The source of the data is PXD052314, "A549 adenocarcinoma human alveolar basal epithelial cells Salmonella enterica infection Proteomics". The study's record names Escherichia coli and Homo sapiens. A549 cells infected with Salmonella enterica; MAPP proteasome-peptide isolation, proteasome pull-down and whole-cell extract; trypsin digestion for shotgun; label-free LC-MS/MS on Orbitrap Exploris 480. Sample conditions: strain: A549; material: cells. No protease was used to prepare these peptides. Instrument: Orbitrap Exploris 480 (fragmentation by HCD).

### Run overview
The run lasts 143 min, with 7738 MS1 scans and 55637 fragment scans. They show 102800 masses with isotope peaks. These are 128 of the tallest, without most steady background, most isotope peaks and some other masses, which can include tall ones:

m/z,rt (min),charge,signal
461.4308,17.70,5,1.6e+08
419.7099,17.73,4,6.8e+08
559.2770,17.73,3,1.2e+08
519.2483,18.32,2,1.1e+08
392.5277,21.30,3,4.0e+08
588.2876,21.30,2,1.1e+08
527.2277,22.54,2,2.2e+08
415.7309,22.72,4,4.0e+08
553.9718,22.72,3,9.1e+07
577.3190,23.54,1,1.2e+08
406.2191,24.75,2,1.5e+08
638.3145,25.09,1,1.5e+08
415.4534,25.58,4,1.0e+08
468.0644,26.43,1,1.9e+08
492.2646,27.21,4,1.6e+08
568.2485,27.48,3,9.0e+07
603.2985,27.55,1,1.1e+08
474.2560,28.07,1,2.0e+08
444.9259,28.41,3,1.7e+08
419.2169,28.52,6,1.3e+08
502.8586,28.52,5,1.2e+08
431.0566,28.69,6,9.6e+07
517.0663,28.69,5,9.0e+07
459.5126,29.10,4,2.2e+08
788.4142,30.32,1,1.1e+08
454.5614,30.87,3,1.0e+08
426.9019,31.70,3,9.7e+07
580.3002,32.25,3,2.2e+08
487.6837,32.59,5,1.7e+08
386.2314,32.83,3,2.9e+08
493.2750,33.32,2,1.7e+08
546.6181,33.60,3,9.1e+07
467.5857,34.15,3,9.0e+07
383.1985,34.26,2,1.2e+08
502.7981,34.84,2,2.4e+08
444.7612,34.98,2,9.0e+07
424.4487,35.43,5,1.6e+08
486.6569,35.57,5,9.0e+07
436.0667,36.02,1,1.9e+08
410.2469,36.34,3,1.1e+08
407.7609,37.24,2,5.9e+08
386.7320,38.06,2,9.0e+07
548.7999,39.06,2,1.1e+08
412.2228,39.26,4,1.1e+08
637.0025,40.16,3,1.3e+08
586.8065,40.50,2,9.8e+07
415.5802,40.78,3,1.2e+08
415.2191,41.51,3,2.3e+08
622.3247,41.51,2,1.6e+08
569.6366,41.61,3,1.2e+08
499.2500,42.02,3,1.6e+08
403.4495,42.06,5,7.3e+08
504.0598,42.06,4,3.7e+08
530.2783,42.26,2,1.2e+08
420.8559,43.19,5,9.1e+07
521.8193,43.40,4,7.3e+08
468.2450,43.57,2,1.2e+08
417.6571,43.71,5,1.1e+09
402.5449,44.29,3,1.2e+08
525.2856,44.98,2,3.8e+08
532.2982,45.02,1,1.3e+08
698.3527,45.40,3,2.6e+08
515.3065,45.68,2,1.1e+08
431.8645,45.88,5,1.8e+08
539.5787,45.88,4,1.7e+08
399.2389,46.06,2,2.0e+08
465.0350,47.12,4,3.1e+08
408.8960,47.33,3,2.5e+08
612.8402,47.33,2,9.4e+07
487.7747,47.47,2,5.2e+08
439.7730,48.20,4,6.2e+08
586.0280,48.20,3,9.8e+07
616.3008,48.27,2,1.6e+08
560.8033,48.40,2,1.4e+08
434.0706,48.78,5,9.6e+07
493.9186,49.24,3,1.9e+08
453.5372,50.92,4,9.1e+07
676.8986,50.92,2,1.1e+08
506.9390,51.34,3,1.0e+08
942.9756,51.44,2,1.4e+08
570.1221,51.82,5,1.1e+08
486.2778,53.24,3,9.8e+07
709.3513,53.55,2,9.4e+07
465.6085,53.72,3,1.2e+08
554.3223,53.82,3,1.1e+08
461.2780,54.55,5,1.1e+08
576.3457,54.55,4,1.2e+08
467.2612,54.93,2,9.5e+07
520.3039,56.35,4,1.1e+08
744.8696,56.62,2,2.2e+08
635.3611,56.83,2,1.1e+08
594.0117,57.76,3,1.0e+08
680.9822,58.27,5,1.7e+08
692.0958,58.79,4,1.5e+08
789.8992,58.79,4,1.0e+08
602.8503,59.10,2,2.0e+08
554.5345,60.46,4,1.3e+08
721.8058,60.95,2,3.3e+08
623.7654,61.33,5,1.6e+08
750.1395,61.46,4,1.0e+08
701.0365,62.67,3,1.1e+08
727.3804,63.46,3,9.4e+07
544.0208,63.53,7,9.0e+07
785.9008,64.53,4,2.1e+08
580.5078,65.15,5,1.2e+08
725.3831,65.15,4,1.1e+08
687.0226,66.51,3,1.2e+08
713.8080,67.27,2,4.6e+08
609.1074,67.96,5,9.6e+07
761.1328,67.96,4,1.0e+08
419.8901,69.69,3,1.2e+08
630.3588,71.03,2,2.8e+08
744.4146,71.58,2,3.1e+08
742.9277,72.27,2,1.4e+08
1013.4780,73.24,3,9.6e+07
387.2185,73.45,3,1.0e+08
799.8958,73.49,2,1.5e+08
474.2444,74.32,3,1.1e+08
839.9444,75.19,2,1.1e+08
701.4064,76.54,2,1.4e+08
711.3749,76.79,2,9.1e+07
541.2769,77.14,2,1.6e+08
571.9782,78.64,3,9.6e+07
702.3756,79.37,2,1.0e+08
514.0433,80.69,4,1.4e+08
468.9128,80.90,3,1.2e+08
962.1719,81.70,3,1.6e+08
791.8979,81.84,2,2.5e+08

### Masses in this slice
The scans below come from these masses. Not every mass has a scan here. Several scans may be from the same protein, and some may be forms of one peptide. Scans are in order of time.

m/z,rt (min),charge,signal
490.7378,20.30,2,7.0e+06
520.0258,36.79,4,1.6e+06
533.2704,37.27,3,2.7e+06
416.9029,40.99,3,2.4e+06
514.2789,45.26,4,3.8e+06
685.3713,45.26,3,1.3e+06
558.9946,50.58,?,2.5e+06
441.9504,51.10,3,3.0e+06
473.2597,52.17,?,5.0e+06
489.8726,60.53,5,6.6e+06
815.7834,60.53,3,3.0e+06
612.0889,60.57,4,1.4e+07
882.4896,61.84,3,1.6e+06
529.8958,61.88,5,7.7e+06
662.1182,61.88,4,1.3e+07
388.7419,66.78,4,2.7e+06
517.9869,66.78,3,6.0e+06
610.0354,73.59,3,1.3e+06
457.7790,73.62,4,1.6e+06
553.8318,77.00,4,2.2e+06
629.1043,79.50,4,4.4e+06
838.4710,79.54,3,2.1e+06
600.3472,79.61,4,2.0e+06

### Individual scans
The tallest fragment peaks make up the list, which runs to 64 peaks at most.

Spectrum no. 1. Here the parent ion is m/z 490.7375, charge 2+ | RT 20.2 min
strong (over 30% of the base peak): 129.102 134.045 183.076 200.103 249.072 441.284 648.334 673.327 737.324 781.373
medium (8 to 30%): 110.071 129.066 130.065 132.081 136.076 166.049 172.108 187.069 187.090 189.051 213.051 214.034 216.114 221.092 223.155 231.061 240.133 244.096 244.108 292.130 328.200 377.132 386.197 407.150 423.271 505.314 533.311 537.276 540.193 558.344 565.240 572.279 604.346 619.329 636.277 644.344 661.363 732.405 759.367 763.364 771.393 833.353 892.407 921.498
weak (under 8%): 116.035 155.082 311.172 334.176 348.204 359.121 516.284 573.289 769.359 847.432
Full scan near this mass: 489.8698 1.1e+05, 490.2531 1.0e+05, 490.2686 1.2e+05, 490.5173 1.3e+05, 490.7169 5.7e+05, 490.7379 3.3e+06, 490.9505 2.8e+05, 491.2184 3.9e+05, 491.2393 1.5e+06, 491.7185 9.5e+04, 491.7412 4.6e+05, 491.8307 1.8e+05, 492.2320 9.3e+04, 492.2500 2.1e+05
Shortlist:
#1 AQKIYGADD (confident)
Source protein: C-1-tetrahydrofolate synthase, cytoplasmic (MTHFD1, P11586)
What each peak is:
m/z 116.04: y1-H2O
m/z 129.07: int GA
m/z 134.05: y1
m/z 136.08: Y immonium
m/z 172.11: a2
m/z 183.08: b2-NH3
m/z 200.10: b2
m/z 221.09: int YG
m/z 231.06: y2-H2O
m/z 249.07: y2
m/z 292.13: int YGA
m/z 311.17: b3-NH3
m/z 328.20: b3
m/z 334.18: int IYG
m/z 359.12: y4-H2O
m/z 377.13: y4
m/z 423.27: b4-H2O
m/z 441.28: b4
m/z 533.31: int QKIY
m/z 540.19: y5
m/z 604.35: b5
m/z 644.34: b6-NH3
m/z 661.36: b6
m/z 732.41: b7
m/z 763.36: y7-H2O
m/z 781.37: y7
m/z 847.43: b8
m/z 892.41: y8-NH3

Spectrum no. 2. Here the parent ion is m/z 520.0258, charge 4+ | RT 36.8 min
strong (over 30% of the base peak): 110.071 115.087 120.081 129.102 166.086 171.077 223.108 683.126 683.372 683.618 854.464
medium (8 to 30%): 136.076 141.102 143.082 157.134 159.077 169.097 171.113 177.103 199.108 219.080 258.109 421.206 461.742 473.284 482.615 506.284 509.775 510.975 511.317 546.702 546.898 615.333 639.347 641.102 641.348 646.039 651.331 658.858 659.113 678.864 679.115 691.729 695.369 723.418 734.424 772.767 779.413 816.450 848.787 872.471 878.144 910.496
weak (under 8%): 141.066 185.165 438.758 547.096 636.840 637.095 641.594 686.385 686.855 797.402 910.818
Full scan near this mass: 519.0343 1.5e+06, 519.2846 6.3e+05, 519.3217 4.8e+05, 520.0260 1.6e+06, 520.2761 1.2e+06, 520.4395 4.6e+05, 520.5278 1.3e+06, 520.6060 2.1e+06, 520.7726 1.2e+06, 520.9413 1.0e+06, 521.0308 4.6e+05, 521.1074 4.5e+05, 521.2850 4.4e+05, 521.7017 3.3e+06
Shortlist:
#1 KTHLSLSHNPEQKGVPTGF (probable)
Source protein: C-1-tetrahydrofolate synthase, cytoplasmic (MTHFD1, P11586)
What each peak is:
m/z 110.07: H immonium
m/z 120.08: F immonium
m/z 166.09: y1
m/z 223.11: y2
m/z 421.21: y4
m/z 509.78: b9^2
m/z 639.35: int PEQKGV
m/z 686.86: b12^2
m/z 779.41: b14^2

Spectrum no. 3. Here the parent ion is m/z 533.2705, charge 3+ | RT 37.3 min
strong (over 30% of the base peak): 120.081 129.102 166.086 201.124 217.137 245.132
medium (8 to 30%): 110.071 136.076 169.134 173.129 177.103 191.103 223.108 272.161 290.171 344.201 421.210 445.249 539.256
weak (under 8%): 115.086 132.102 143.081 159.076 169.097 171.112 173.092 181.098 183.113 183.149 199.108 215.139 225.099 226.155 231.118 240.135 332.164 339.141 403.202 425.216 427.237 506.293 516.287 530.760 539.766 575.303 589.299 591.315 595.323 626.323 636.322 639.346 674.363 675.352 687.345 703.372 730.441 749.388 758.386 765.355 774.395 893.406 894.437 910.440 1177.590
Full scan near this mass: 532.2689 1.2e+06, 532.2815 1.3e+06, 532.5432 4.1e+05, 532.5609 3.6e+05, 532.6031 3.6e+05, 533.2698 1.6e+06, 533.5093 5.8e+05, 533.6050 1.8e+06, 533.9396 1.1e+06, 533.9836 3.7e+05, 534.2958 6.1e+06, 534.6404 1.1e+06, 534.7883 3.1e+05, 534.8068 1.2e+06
Compared with scan 2, this peptide measures about 479.28 Da lighter. Recurring here: scan 2's y1, y2 and y4. Shifted by that mass, divided by the ion's charge: that scan's b14^2 to 539.77 (b10^2 here).
Shortlist:
#1 SLSHNPEQKGVPTGF (confident)
Source protein: C-1-tetrahydrofolate synthase, cytoplasmic (MTHFD1, P11586)
What each peak is:
m/z 110.07: H immonium
m/z 120.08: F immonium
m/z 166.09: y1
m/z 173.13: a2
m/z 183.11: b2-H2O
m/z 201.12: b2
m/z 223.11: y2
m/z 339.14: int SHN
m/z 344.20: y7-H2O^2
m/z 403.20: y4-H2O
m/z 421.21: y4
m/z 425.22: b4
m/z 530.76: b10-H2O^2
m/z 539.26: b5
m/z 539.77: b10^2
m/z 589.30: b11^2
m/z 636.32: b6
m/z 639.35: int PEQKGV
m/z 765.36: b7
m/z 893.41: b8
m/z 1177.59: b11

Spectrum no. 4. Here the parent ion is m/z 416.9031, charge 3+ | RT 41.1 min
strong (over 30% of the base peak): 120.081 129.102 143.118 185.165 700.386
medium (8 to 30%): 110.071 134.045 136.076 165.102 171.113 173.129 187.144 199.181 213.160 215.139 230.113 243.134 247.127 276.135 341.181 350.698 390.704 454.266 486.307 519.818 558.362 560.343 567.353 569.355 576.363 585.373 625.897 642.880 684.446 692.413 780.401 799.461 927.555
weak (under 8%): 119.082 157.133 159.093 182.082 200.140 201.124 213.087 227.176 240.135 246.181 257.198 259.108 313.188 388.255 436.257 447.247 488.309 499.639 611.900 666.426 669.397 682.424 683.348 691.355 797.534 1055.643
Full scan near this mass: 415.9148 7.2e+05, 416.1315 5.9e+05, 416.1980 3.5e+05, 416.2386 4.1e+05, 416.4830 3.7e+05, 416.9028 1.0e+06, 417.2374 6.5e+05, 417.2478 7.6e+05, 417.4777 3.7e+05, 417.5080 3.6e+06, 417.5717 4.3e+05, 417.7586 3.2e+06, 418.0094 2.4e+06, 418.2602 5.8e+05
Shortlist:
#1 IELLPEAQHKA (probable)
Source protein: C-1-tetrahydrofolate synthase, cytoplasmic (MTHFD1, P11586)
What each peak is:
m/z 110.07: H immonium
m/z 200.14: y2-H2O
m/z 201.12: y2-NH3
m/z 215.14: a2
m/z 243.13: b2
m/z 390.70: y7^2
m/z 447.25: y8^2
m/z 683.35: y6
m/z 780.40: y7

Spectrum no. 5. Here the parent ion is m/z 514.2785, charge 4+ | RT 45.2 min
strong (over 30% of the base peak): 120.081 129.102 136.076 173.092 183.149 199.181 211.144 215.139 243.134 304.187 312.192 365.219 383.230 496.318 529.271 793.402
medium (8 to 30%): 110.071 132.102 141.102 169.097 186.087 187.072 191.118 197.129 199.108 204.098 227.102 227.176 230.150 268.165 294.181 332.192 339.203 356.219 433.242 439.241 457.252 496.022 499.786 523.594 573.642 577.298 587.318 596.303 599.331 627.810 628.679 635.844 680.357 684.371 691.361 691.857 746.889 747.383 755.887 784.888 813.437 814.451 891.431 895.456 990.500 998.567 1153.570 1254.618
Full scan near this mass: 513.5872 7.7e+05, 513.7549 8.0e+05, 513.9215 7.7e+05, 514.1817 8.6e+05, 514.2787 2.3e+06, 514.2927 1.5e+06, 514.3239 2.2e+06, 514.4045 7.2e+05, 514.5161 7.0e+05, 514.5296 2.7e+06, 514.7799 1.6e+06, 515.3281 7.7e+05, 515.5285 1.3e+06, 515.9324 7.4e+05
Shortlist:
#1 IELLPEAQHKAEVYTKQG (confident)
Source protein: C-1-tetrahydrofolate synthase, cytoplasmic (MTHFD1, P11586)
What each peak is:
m/z 110.07: H immonium
m/z 136.08: Y immonium
m/z 186.09: y2-H2O
m/z 187.07: y2-NH3
m/z 204.10: y2
m/z 215.14: a2
m/z 243.13: b2
m/z 332.19: y3
m/z 356.22: b3
m/z 433.24: y4
m/z 529.27: y14^3
m/z 596.30: y5
m/z 784.89: y14-NH3^2
m/z 793.40: y14^2
m/z 895.46: y8

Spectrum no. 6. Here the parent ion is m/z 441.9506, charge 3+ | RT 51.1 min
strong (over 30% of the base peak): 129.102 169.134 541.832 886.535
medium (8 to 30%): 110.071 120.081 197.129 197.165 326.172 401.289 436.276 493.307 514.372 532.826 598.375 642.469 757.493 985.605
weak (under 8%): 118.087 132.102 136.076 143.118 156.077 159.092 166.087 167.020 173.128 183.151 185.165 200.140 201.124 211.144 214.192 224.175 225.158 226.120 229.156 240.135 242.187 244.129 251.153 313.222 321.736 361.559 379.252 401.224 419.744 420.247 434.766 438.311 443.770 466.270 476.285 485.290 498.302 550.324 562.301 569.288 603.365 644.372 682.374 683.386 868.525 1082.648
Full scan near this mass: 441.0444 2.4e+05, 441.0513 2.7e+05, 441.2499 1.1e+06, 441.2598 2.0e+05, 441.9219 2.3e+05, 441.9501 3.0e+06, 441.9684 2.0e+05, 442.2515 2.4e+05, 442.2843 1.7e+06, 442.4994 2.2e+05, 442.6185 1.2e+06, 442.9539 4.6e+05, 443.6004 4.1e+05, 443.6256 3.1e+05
Shortlist:
#1 KLPVEDKIRII (confident)
Source protein: C-1-tetrahydrofolate synthase, cytoplasmic (MTHFD1, P11586)
What each peak is:
m/z 132.10: y1
m/z 169.13: int PV-CO
m/z 197.13: int PV
m/z 211.14: b4-NH3^2
m/z 214.19: a2
m/z 224.18: b2-H2O
m/z 225.16: b2-NH3
m/z 242.19: b2
m/z 244.13: int DK
m/z 313.22: y5-NH3^2
m/z 321.74: y5^2
m/z 326.17: int PVE
m/z 361.56: y9^3
m/z 379.25: y6^2
m/z 401.29: y3
m/z 434.77: y7-H2O^2
m/z 436.28: precursor-NH3^3
m/z 438.31: b4
m/z 443.77: y7^2
m/z 493.31: y8^2
m/z 514.37: y4
m/z 532.83: y9-H2O^2
m/z 541.83: y9^2
m/z 550.32: b5-NH3
m/z 598.38: y10^2
m/z 642.47: y5
m/z 682.37: b6
m/z 757.49: y6
m/z 868.53: y7-H2O
m/z 886.54: y7
m/z 985.61: y8
m/z 1082.65: y9

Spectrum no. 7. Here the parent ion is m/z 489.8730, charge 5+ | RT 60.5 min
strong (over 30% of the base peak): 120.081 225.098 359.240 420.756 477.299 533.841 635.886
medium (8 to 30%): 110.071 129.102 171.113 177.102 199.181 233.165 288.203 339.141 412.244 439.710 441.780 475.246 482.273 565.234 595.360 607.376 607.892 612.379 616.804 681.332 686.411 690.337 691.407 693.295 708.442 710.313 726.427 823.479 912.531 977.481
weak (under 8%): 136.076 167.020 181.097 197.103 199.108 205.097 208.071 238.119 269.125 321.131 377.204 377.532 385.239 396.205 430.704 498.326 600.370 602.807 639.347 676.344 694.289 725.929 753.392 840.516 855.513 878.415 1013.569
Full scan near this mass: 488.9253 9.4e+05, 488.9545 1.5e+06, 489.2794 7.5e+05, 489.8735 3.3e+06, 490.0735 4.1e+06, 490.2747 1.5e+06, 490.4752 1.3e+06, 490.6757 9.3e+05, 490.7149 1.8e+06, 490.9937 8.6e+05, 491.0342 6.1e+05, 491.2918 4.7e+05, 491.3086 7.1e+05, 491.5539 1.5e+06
Shortlist:
#1 SHNPEQKGVPTGFILPIRDIRA (confident)
Source protein: C-1-tetrahydrofolate synthase, cytoplasmic (MTHFD1, P11586)
What each peak is:
m/z 110.07: H immonium
m/z 120.08: F immonium
m/z 171.11: int PT-CO
m/z 177.10: int GF-CO
m/z 181.10: int PT-H2O
m/z 197.10: a2
m/z 199.11: int PT
m/z 205.10: int GF
m/z 225.10: b2
m/z 321.13: b3-H2O
m/z 339.14: b3
m/z 359.24: y3
m/z 412.24: y7-NH3^2
m/z 420.76: y7^2
m/z 430.70: b8-H2O^2
m/z 439.71: b8^2
m/z 477.30: y8^2
m/z 482.27: int PIRD
m/z 533.84: y9^2
m/z 565.23: b5
m/z 595.36: int PIRDI
m/z 607.38: y10^2
m/z 616.80: b12^2
m/z 635.89: y11^2
m/z 639.35: int PEQKGV
m/z 681.33: b13-H2O^2
m/z 686.41: y12^2
m/z 690.34: b13^2
m/z 693.30: b6
m/z 725.93: y13-H2O^2
m/z 726.43: y6-NH3
m/z 823.48: y7-NH3
m/z 878.42: b8
m/z 977.48: b9

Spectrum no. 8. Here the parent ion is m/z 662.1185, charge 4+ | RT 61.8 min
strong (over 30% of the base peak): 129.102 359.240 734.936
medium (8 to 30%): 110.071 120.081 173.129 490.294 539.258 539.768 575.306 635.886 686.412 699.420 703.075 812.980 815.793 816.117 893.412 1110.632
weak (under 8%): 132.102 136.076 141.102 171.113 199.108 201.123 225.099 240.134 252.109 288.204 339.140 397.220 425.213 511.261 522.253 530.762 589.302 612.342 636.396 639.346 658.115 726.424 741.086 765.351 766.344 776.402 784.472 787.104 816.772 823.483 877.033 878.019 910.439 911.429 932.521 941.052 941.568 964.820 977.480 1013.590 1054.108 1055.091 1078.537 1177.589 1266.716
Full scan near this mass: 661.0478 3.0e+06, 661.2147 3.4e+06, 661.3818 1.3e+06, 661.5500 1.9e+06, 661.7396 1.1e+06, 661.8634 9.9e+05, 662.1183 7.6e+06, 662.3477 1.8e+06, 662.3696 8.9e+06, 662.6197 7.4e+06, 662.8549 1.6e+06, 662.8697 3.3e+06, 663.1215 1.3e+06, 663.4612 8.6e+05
Against scan 7, the neutral mass is about 200.12 Da heavier. Shared peaks include that scan's y3, y11^2 and y12^2. Shifted by that mass: that scan's b2 to 425.21 (b4 here), b3 to 539.26 (b5 here), b5 to 765.35 (b7 here), b6 to 893.41 (b8 here), b8 to 1078.54 (b10 here).
Shortlist:
#1 SLSHNPEQKGVPTGFILPIRDIRA (probable)
Source protein: C-1-tetrahydrofolate synthase, cytoplasmic (MTHFD1, P11586)
What each peak is:
m/z 110.07: H immonium
m/z 120.08: F immonium
m/z 171.11: int PT-CO
m/z 173.13: a2
m/z 199.11: int PT
m/z 201.12: b2
m/z 225.10: int SH
m/z 252.11: int HN
m/z 339.14: int SHN
m/z 359.24: y3
m/z 397.22: a4
m/z 425.21: b4
m/z 490.29: y13^3
m/z 511.26: b9^2
m/z 530.76: b10-H2O^2
m/z 539.26: b5
m/z 539.77: b10^2
m/z 589.30: b11^2
m/z 635.89: y11^2
m/z 639.35: int PEQKGV
m/z 686.41: y12^2
m/z 703.08: y19^3
m/z 726.42: y6-NH3
m/z 734.94: y13^2
m/z 741.09: y20^3
m/z 765.35: b7
m/z 784.47: y14^2
m/z 812.98: y15^2
m/z 815.79: y22^3
m/z 823.48: y7-NH3
m/z 877.03: y16^2
m/z 893.41: b8
m/z 941.05: y17^2
m/z 1054.11: y19^2
m/z 1078.54: b10
m/z 1177.59: b11

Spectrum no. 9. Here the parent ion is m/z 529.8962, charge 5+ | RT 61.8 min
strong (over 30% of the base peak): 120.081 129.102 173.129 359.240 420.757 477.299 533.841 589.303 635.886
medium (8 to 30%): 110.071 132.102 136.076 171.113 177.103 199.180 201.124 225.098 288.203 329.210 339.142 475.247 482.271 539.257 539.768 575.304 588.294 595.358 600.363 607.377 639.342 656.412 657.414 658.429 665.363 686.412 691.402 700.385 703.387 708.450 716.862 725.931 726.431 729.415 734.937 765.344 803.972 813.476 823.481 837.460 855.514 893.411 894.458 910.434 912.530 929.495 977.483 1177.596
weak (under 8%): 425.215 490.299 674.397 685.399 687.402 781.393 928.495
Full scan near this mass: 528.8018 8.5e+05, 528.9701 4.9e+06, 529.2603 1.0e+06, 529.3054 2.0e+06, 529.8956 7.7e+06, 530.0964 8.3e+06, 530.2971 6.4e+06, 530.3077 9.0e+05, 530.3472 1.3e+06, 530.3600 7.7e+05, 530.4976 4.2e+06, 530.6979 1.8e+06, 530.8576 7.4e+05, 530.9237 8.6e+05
Same neutral mass as scan 8, at another charge and at about the same time. The peaks in common include scan 8's b8, b10^2, b11, b11^2, y3, y11^2, y12^2 and y13^2.
Shortlist:
#1 SLSHNPEQKGVPTGFILPIRDIRA (confident)
Source protein: C-1-tetrahydrofolate synthase, cytoplasmic (MTHFD1, P11586)
What each peak is:
m/z 110.07: H immonium
m/z 120.08: F immonium
m/z 173.13: a2
m/z 201.12: b2
m/z 225.10: int SH
m/z 339.14: int SHN
m/z 359.24: y3
m/z 420.76: y7^2
m/z 425.22: b4
m/z 477.30: y8^2
m/z 482.27: int PIRD
m/z 533.84: y9^2
m/z 539.26: b5
m/z 539.77: b10^2
m/z 589.30: b11^2
m/z 595.36: int PIRDI
m/z 607.38: y10^2
m/z 635.89: y11^2
m/z 639.34: int PEQKGV
m/z 686.41: y12^2
m/z 716.86: b14^2
m/z 725.93: y13-H2O^2
m/z 726.43: y6-NH3
m/z 734.94: y13^2
m/z 781.39: b15-H2O^2
m/z 803.97: y15-H2O^2
m/z 823.48: y7-NH3
m/z 893.41: b8
m/z 1177.60: b11

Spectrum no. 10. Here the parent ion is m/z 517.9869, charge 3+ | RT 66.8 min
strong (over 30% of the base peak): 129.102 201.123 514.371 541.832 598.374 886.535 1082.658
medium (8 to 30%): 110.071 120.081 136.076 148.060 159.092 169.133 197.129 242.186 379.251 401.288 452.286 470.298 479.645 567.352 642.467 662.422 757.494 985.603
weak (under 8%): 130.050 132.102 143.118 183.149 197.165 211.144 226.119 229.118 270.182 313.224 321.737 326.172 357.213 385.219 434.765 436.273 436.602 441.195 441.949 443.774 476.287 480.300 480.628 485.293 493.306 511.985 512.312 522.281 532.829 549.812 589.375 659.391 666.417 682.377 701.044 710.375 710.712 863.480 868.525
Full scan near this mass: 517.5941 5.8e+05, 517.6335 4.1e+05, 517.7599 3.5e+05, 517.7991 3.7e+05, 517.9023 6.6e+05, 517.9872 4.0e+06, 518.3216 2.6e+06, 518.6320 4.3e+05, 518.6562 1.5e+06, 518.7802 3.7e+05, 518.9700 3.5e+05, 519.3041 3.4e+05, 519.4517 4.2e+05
Compared with scan 6, this peptide measures about 228.11 Da heavier. Shared peaks include that scan's y6^2, y7, y7^2, y8, y8^2, y9, y9^2 and y10^2. Shifted by that mass: that scan's b2 to 470.30 (b4 here), b4 to 666.42 (b6 here).
Shortlist:
#1 DLKLPVEDKIRII (confident)
Source protein: C-1-tetrahydrofolate synthase, cytoplasmic (MTHFD1, P11586)
What each peak is:
m/z 132.10: y1
m/z 169.13: int PV-CO
m/z 183.15: int LP-CO
m/z 197.13: int PV
m/z 201.12: a2
m/z 211.14: int LP
m/z 229.12: b2
m/z 242.19: int LK
m/z 313.22: y5-NH3^2
m/z 321.74: y5^2
m/z 326.17: int PVE
m/z 357.21: b3
m/z 379.25: y6^2
m/z 401.29: y3
m/z 434.77: y7-H2O^2
m/z 441.20: int PVED
m/z 441.95: y11^3
m/z 443.77: y7^2
m/z 452.29: b4-H2O
m/z 470.30: b4
m/z 479.65: y12^3
m/z 493.31: y8^2
m/z 511.99: precursor-H2O^3
m/z 512.31: precursor-NH3^3
m/z 514.37: y4
m/z 532.83: y9-H2O^2
m/z 541.83: y9^2
m/z 567.35: b5
m/z 589.38: y10-H2O^2
m/z 598.37: y10^2
m/z 642.47: y5
m/z 662.42: y11^2
m/z 666.42: b6
m/z 682.38: int PVEDKI
m/z 757.49: y6
m/z 868.53: y7-H2O
m/z 886.54: y7
m/z 985.60: y8
m/z 1082.66: y9

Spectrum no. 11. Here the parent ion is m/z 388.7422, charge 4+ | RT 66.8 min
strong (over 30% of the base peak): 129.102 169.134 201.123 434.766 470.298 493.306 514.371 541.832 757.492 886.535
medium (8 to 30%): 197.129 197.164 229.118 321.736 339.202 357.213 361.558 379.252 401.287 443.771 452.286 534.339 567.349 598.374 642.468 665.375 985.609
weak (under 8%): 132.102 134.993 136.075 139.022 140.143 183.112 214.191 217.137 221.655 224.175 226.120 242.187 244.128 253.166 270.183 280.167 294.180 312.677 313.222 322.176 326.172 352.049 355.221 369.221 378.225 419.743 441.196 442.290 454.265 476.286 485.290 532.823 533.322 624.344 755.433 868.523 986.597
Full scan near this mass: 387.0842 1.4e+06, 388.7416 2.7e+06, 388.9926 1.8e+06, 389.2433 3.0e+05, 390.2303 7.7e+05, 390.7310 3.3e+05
Same neutral mass as scan 10, in a different charge state and at about the same time. The peaks in common include that scan's y6, y6^2, y7, y7^2, y8, y8^2, y9^2 and y10^2.
Shortlist:
#1 DLKLPVEDKIRII (confident)
Source protein: C-1-tetrahydrofolate synthase, cytoplasmic (MTHFD1, P11586)
What each peak is:
m/z 132.10: y1
m/z 169.13: int PV-CO
m/z 197.13: int PV
m/z 201.12: a2
m/z 214.19: int LK-CO
m/z 229.12: b2
m/z 242.19: int LK
m/z 244.13: int DK
m/z 253.17: y6^3
m/z 313.22: y5-NH3^2
m/z 321.74: y5^2
m/z 326.17: int PVE
m/z 339.20: b3-H2O
m/z 357.21: b3
m/z 361.56: y9^3
m/z 379.25: y6^2
m/z 401.29: y3
m/z 434.77: y7-H2O^2
m/z 441.20: int PVED
m/z 443.77: y7^2
m/z 452.29: b4-H2O
m/z 470.30: b4
m/z 493.31: y8^2
m/z 514.37: y4
m/z 532.82: y9-H2O^2
m/z 533.32: y9-NH3^2
m/z 541.83: y9^2
m/z 567.35: b5
m/z 598.37: y10^2
m/z 642.47: y5
m/z 757.49: y6
m/z 868.52: y7-H2O
m/z 886.54: y7
m/z 985.61: y8

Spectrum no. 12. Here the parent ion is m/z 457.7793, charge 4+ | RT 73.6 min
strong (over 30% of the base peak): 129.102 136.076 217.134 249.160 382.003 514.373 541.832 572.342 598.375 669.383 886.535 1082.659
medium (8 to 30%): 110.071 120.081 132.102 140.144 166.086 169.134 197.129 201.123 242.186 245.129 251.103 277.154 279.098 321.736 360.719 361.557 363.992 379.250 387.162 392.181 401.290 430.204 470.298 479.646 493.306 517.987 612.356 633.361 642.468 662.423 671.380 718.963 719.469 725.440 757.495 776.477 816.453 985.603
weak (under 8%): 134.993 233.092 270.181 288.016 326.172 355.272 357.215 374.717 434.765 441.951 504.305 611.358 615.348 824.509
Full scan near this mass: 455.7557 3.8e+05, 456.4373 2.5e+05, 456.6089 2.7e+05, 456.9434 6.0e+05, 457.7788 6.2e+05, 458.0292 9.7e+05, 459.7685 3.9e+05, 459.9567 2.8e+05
Compared with scan 11, the neutral mass is about 276.15 Da heavier. Recurring here: scan 11's y6, y6^2, y7, y8, y8^2, y9^2, y9^3 and y10^2. Shifted by that mass: that scan's b3 to 633.36 (b5 here).
Shortlist:
#1 LYDLKLPVEDKIRII (confident)
Source protein: C-1-tetrahydrofolate synthase, cytoplasmic (MTHFD1, P11586)
What each peak is:
m/z 132.10: y1
m/z 136.08: Y immonium
m/z 169.13: int PV-CO
m/z 197.13: int PV
m/z 242.19: int LK
m/z 249.16: a2
m/z 251.10: int YD-CO
m/z 277.15: b2
m/z 279.10: int YD
m/z 321.74: y5^2
m/z 326.17: int PVE
m/z 355.27: int LKL
m/z 357.22: int DLK
m/z 361.56: y9^3
m/z 379.25: y6^2
m/z 392.18: b3
m/z 401.29: y3
m/z 434.77: y7-H2O^2
m/z 441.95: y11^3
m/z 470.30: int DLKL
m/z 479.65: y12^3
m/z 493.31: y8^2
m/z 514.37: y4
m/z 517.99: y13^3
m/z 541.83: y9^2
m/z 572.34: y14^3
m/z 598.38: y10^2
m/z 615.35: b5-H2O
m/z 633.36: b5
m/z 642.47: y5
m/z 662.42: y11^2
m/z 718.96: y12^2
m/z 719.47: y12^2 iso1
m/z 757.50: y6
m/z 776.48: y13^2
m/z 886.54: y7
m/z 985.60: y8
m/z 1082.66: y9

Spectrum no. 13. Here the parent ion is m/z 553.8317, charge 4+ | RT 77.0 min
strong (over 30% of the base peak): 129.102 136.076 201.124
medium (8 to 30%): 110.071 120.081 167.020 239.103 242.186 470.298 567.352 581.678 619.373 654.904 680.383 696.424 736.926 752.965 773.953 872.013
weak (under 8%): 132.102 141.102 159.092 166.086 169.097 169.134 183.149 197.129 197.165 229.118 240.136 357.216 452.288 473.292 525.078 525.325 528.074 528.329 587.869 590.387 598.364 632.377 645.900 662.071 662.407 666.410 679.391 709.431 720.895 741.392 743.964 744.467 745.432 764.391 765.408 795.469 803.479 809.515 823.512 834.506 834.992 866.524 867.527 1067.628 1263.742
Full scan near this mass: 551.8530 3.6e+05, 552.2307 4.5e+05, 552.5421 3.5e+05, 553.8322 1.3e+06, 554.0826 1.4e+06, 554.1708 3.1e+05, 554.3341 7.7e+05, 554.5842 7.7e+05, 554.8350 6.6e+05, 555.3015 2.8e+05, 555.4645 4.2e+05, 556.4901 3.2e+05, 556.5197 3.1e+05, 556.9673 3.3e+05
Relative to scan 11, this peptide measures about 660.36 Da heavier. Recurring here: scan 11's b2, b3, b4 and b5. Moved by the same mass, divided by the ion's charge: scan 11's y6^2 to 709.43 (y12^2 here), y6^3 to 473.29 (y12^3 here), y7^2 to 773.95 (y13^2 here), y9^2 to 872.01 (y15^2 here), y9^3 to 581.68 (y15^3 here).
Shortlist:
#1 DLKLPVEDKIRIIAQKIYG (confident)
Source protein: C-1-tetrahydrofolate synthase, cytoplasmic (MTHFD1, P11586)
What each peak is:
m/z 136.08: Y immonium
m/z 169.13: int PV-CO
m/z 197.13: int PV
m/z 201.12: a2
m/z 229.12: b2
m/z 239.10: y2
m/z 242.19: int LK
m/z 357.22: b3
m/z 452.29: b4-H2O
m/z 470.30: b4
m/z 473.29: y12^3
m/z 525.08: y18^4
m/z 525.33: y18^4 iso1
m/z 567.35: b5
m/z 581.68: y15^3
m/z 587.87: y10^2
m/z 619.37: y16^3
m/z 662.07: y17^3
m/z 662.41: y17^3 iso1
m/z 709.43: y12^2
m/z 773.95: y13^2
m/z 795.47: b7
m/z 872.01: y15^2

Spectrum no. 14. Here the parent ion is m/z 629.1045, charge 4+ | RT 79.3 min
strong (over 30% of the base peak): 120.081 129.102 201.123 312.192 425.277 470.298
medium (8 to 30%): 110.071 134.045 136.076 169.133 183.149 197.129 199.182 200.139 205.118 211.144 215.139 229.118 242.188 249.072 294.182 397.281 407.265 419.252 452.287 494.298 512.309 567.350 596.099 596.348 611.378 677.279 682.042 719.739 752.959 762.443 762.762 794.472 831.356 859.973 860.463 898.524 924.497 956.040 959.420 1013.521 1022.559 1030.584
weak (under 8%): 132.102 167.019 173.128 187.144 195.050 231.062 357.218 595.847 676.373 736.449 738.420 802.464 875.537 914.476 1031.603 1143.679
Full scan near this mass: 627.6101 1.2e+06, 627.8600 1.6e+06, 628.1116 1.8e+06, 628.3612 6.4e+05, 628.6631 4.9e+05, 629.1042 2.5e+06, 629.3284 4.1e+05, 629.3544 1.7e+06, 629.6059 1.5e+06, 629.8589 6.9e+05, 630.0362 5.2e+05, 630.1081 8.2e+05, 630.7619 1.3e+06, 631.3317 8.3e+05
Compared with scan 13, this peptide measures about 301.09 Da heavier. Recurring here: that scan's b2, b3, b4 and b5. Moved by the same mass, divided by the ion's charge: scan 13's y10^2 to 738.42 (y13^2 here), y12^2 to 859.97 (y15^2 here), y13^2 to 924.50 (y16^2 here), y15^2 to 1022.56 (y18^2 here), y15^3 to 682.04 (y18^3 here).
Shortlist:
#1 DLKLPVEDKIRIIAQKIYGADD (probable)
Source protein: C-1-tetrahydrofolate synthase, cytoplasmic (MTHFD1, P11586)
What each peak is:
m/z 134.05: y1
m/z 136.08: Y immonium
m/z 201.12: a2
m/z 229.12: b2
m/z 231.06: y2-H2O
m/z 249.07: y2
m/z 357.22: b3
m/z 452.29: b4-H2O
m/z 470.30: b4
m/z 567.35: b5
m/z 682.04: y18^3
m/z 719.74: y19^3
m/z 738.42: y13^2
m/z 794.47: b14-NH3^2
m/z 802.46: y14^2
m/z 859.97: y15^2
m/z 924.50: y16^2
m/z 1022.56: y18^2

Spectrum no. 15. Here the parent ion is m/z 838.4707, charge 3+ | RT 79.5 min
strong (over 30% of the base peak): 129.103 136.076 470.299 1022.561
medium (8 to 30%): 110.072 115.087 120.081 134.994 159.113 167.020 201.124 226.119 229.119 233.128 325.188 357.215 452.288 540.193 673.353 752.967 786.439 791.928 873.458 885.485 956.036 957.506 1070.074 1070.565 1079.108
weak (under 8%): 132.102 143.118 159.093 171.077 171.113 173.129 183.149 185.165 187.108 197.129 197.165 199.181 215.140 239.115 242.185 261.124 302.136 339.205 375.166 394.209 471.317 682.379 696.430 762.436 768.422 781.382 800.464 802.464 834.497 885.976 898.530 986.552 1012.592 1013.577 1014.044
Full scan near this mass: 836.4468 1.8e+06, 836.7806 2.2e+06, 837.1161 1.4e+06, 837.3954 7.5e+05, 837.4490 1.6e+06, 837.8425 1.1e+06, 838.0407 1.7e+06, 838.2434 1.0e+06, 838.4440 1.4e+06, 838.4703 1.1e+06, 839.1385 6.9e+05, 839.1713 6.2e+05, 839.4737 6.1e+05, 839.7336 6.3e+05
Same neutral mass as scan 14, in a different charge state and at about the same time. Recurring here: that scan's b2, b3, b4, y14^2 and y18^2.
Shortlist:
#1 DLKLPVEDKIRIIAQKIYGADD (probable)
Source protein: C-1-tetrahydrofolate synthase, cytoplasmic (MTHFD1, P11586)
What each peak is:
m/z 136.08: Y immonium
m/z 201.12: a2
m/z 229.12: b2
m/z 339.21: b3-H2O
m/z 357.22: b3
m/z 452.29: b4-H2O
m/z 470.30: b4
m/z 540.19: y5
m/z 673.35: y12-NH3^2
m/z 682.38: int PVEDKI
m/z 762.44: y20^3
m/z 781.38: y7
m/z 802.46: y14^2
m/z 1014.04: y18-NH3^2
m/z 1022.56: y18^2
m/z 1079.11: y19^2

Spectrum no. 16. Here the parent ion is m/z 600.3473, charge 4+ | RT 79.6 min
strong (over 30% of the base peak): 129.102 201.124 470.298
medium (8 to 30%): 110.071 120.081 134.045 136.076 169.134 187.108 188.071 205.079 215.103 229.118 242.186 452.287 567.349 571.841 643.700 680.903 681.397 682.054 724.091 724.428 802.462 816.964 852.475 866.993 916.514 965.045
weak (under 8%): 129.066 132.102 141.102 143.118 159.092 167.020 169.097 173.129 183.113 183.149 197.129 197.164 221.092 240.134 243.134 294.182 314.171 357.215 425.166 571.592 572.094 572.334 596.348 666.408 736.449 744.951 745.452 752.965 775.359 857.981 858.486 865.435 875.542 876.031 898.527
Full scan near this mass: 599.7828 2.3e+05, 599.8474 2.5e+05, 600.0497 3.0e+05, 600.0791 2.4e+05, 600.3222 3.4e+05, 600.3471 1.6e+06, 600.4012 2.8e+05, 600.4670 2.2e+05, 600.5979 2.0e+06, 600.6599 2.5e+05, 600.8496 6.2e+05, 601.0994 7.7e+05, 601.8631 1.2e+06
Compared with scan 14, the neutral mass is about 115.03 Da lighter. Shared peaks include that scan's b2, b3, b4, b5 and y1. Moved by the same mass, divided by the ion's charge: scan 14's y13^2 to 680.90 (y12^2 here), y14^2 to 744.95 (y13^2 here), y15^2 to 802.46 (y14^2 here), y16^2 to 866.99 (y15^2 here), y18^2 to 965.05 (y17^2 here).
Shortlist:
#1 DLKLPVEDKIRIIAQKIYGAD (confident)
Source protein: C-1-tetrahydrofolate synthase, cytoplasmic (MTHFD1, P11586)
What each peak is:
m/z 129.07: int GA
m/z 134.05: y1
m/z 136.08: Y immonium
m/z 169.13: int PV-CO
m/z 197.13: int PV
m/z 201.12: a2
m/z 205.08: y2
m/z 221.09: int YG
m/z 229.12: b2
m/z 242.19: int LK
m/z 357.22: b3
m/z 425.17: y4
m/z 452.29: b4-H2O
m/z 470.30: b4
m/z 567.35: b5
m/z 571.59: y20^4
m/z 571.84: y20^4 iso1
m/z 572.09: y20^4 iso2
m/z 643.70: y17^3
m/z 666.41: b6
m/z 680.90: y12^2
m/z 681.40: y18^3
m/z 724.09: y19^3
m/z 724.43: y19^3 iso1
m/z 744.95: y13^2
m/z 745.45: y13^2 iso1
m/z 802.46: y14^2
m/z 857.98: y15-H2O^2
m/z 858.49: y15-H2O^2 iso1
m/z 865.44: y8
m/z 866.99: y15^2
m/z 916.51: y16^2
m/z 965.05: y17^2

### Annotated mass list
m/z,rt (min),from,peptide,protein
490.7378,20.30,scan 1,AQKIYGADD,MTHFD1
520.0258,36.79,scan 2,KTHLSLSHNPEQKGVPTGF,MTHFD1
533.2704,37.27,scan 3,SLSHNPEQKGVPTGF,MTHFD1
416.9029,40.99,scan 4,IELLPEAQHKA,MTHFD1
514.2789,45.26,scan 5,IELLPEAQHKAEVYTKQG,MTHFD1
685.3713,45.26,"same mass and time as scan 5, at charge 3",IELLPEAQHKAEVYTKQG,MTHFD1
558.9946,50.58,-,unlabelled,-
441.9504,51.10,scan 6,KLPVEDKIRII,MTHFD1
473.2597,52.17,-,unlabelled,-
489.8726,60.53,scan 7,SHNPEQKGVPTGFILPIRDIRA,MTHFD1
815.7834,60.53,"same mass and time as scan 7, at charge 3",SHNPEQKGVPTGFILPIRDIRA,MTHFD1
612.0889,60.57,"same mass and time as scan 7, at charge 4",SHNPEQKGVPTGFILPIRDIRA,MTHFD1
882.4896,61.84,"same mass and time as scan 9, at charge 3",SLSHNPEQKGVPTGFILPIRDIRA,MTHFD1
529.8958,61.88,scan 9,SLSHNPEQKGVPTGFILPIRDIRA,MTHFD1
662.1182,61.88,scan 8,SLSHNPEQKGVPTGFILPIRDIRA,MTHFD1
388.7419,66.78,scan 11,DLKLPVEDKIRII,MTHFD1
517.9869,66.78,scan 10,DLKLPVEDKIRII,MTHFD1
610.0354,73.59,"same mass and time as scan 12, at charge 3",LYDLKLPVEDKIRII,MTHFD1
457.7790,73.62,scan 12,LYDLKLPVEDKIRII,MTHFD1
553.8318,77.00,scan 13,DLKLPVEDKIRIIAQKIYG,MTHFD1
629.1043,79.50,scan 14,DLKLPVEDKIRIIAQKIYGADD,MTHFD1
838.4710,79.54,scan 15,DLKLPVEDKIRIIAQKIYGADD,MTHFD1
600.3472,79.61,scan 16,DLKLPVEDKIRIIAQKIYGAD,MTHFD1

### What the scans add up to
- Scans 1, 2, 3, 4, 5, 6, 7, 8, 9, 10, 11, 12, 13, 14, 15 and 16: 13 peptides of C-1-tetrahydrofolate synthase, cytoplasmic (MTHFD1, P11586). These scans cover residues 815-856 and 866-893 of its 935 residues.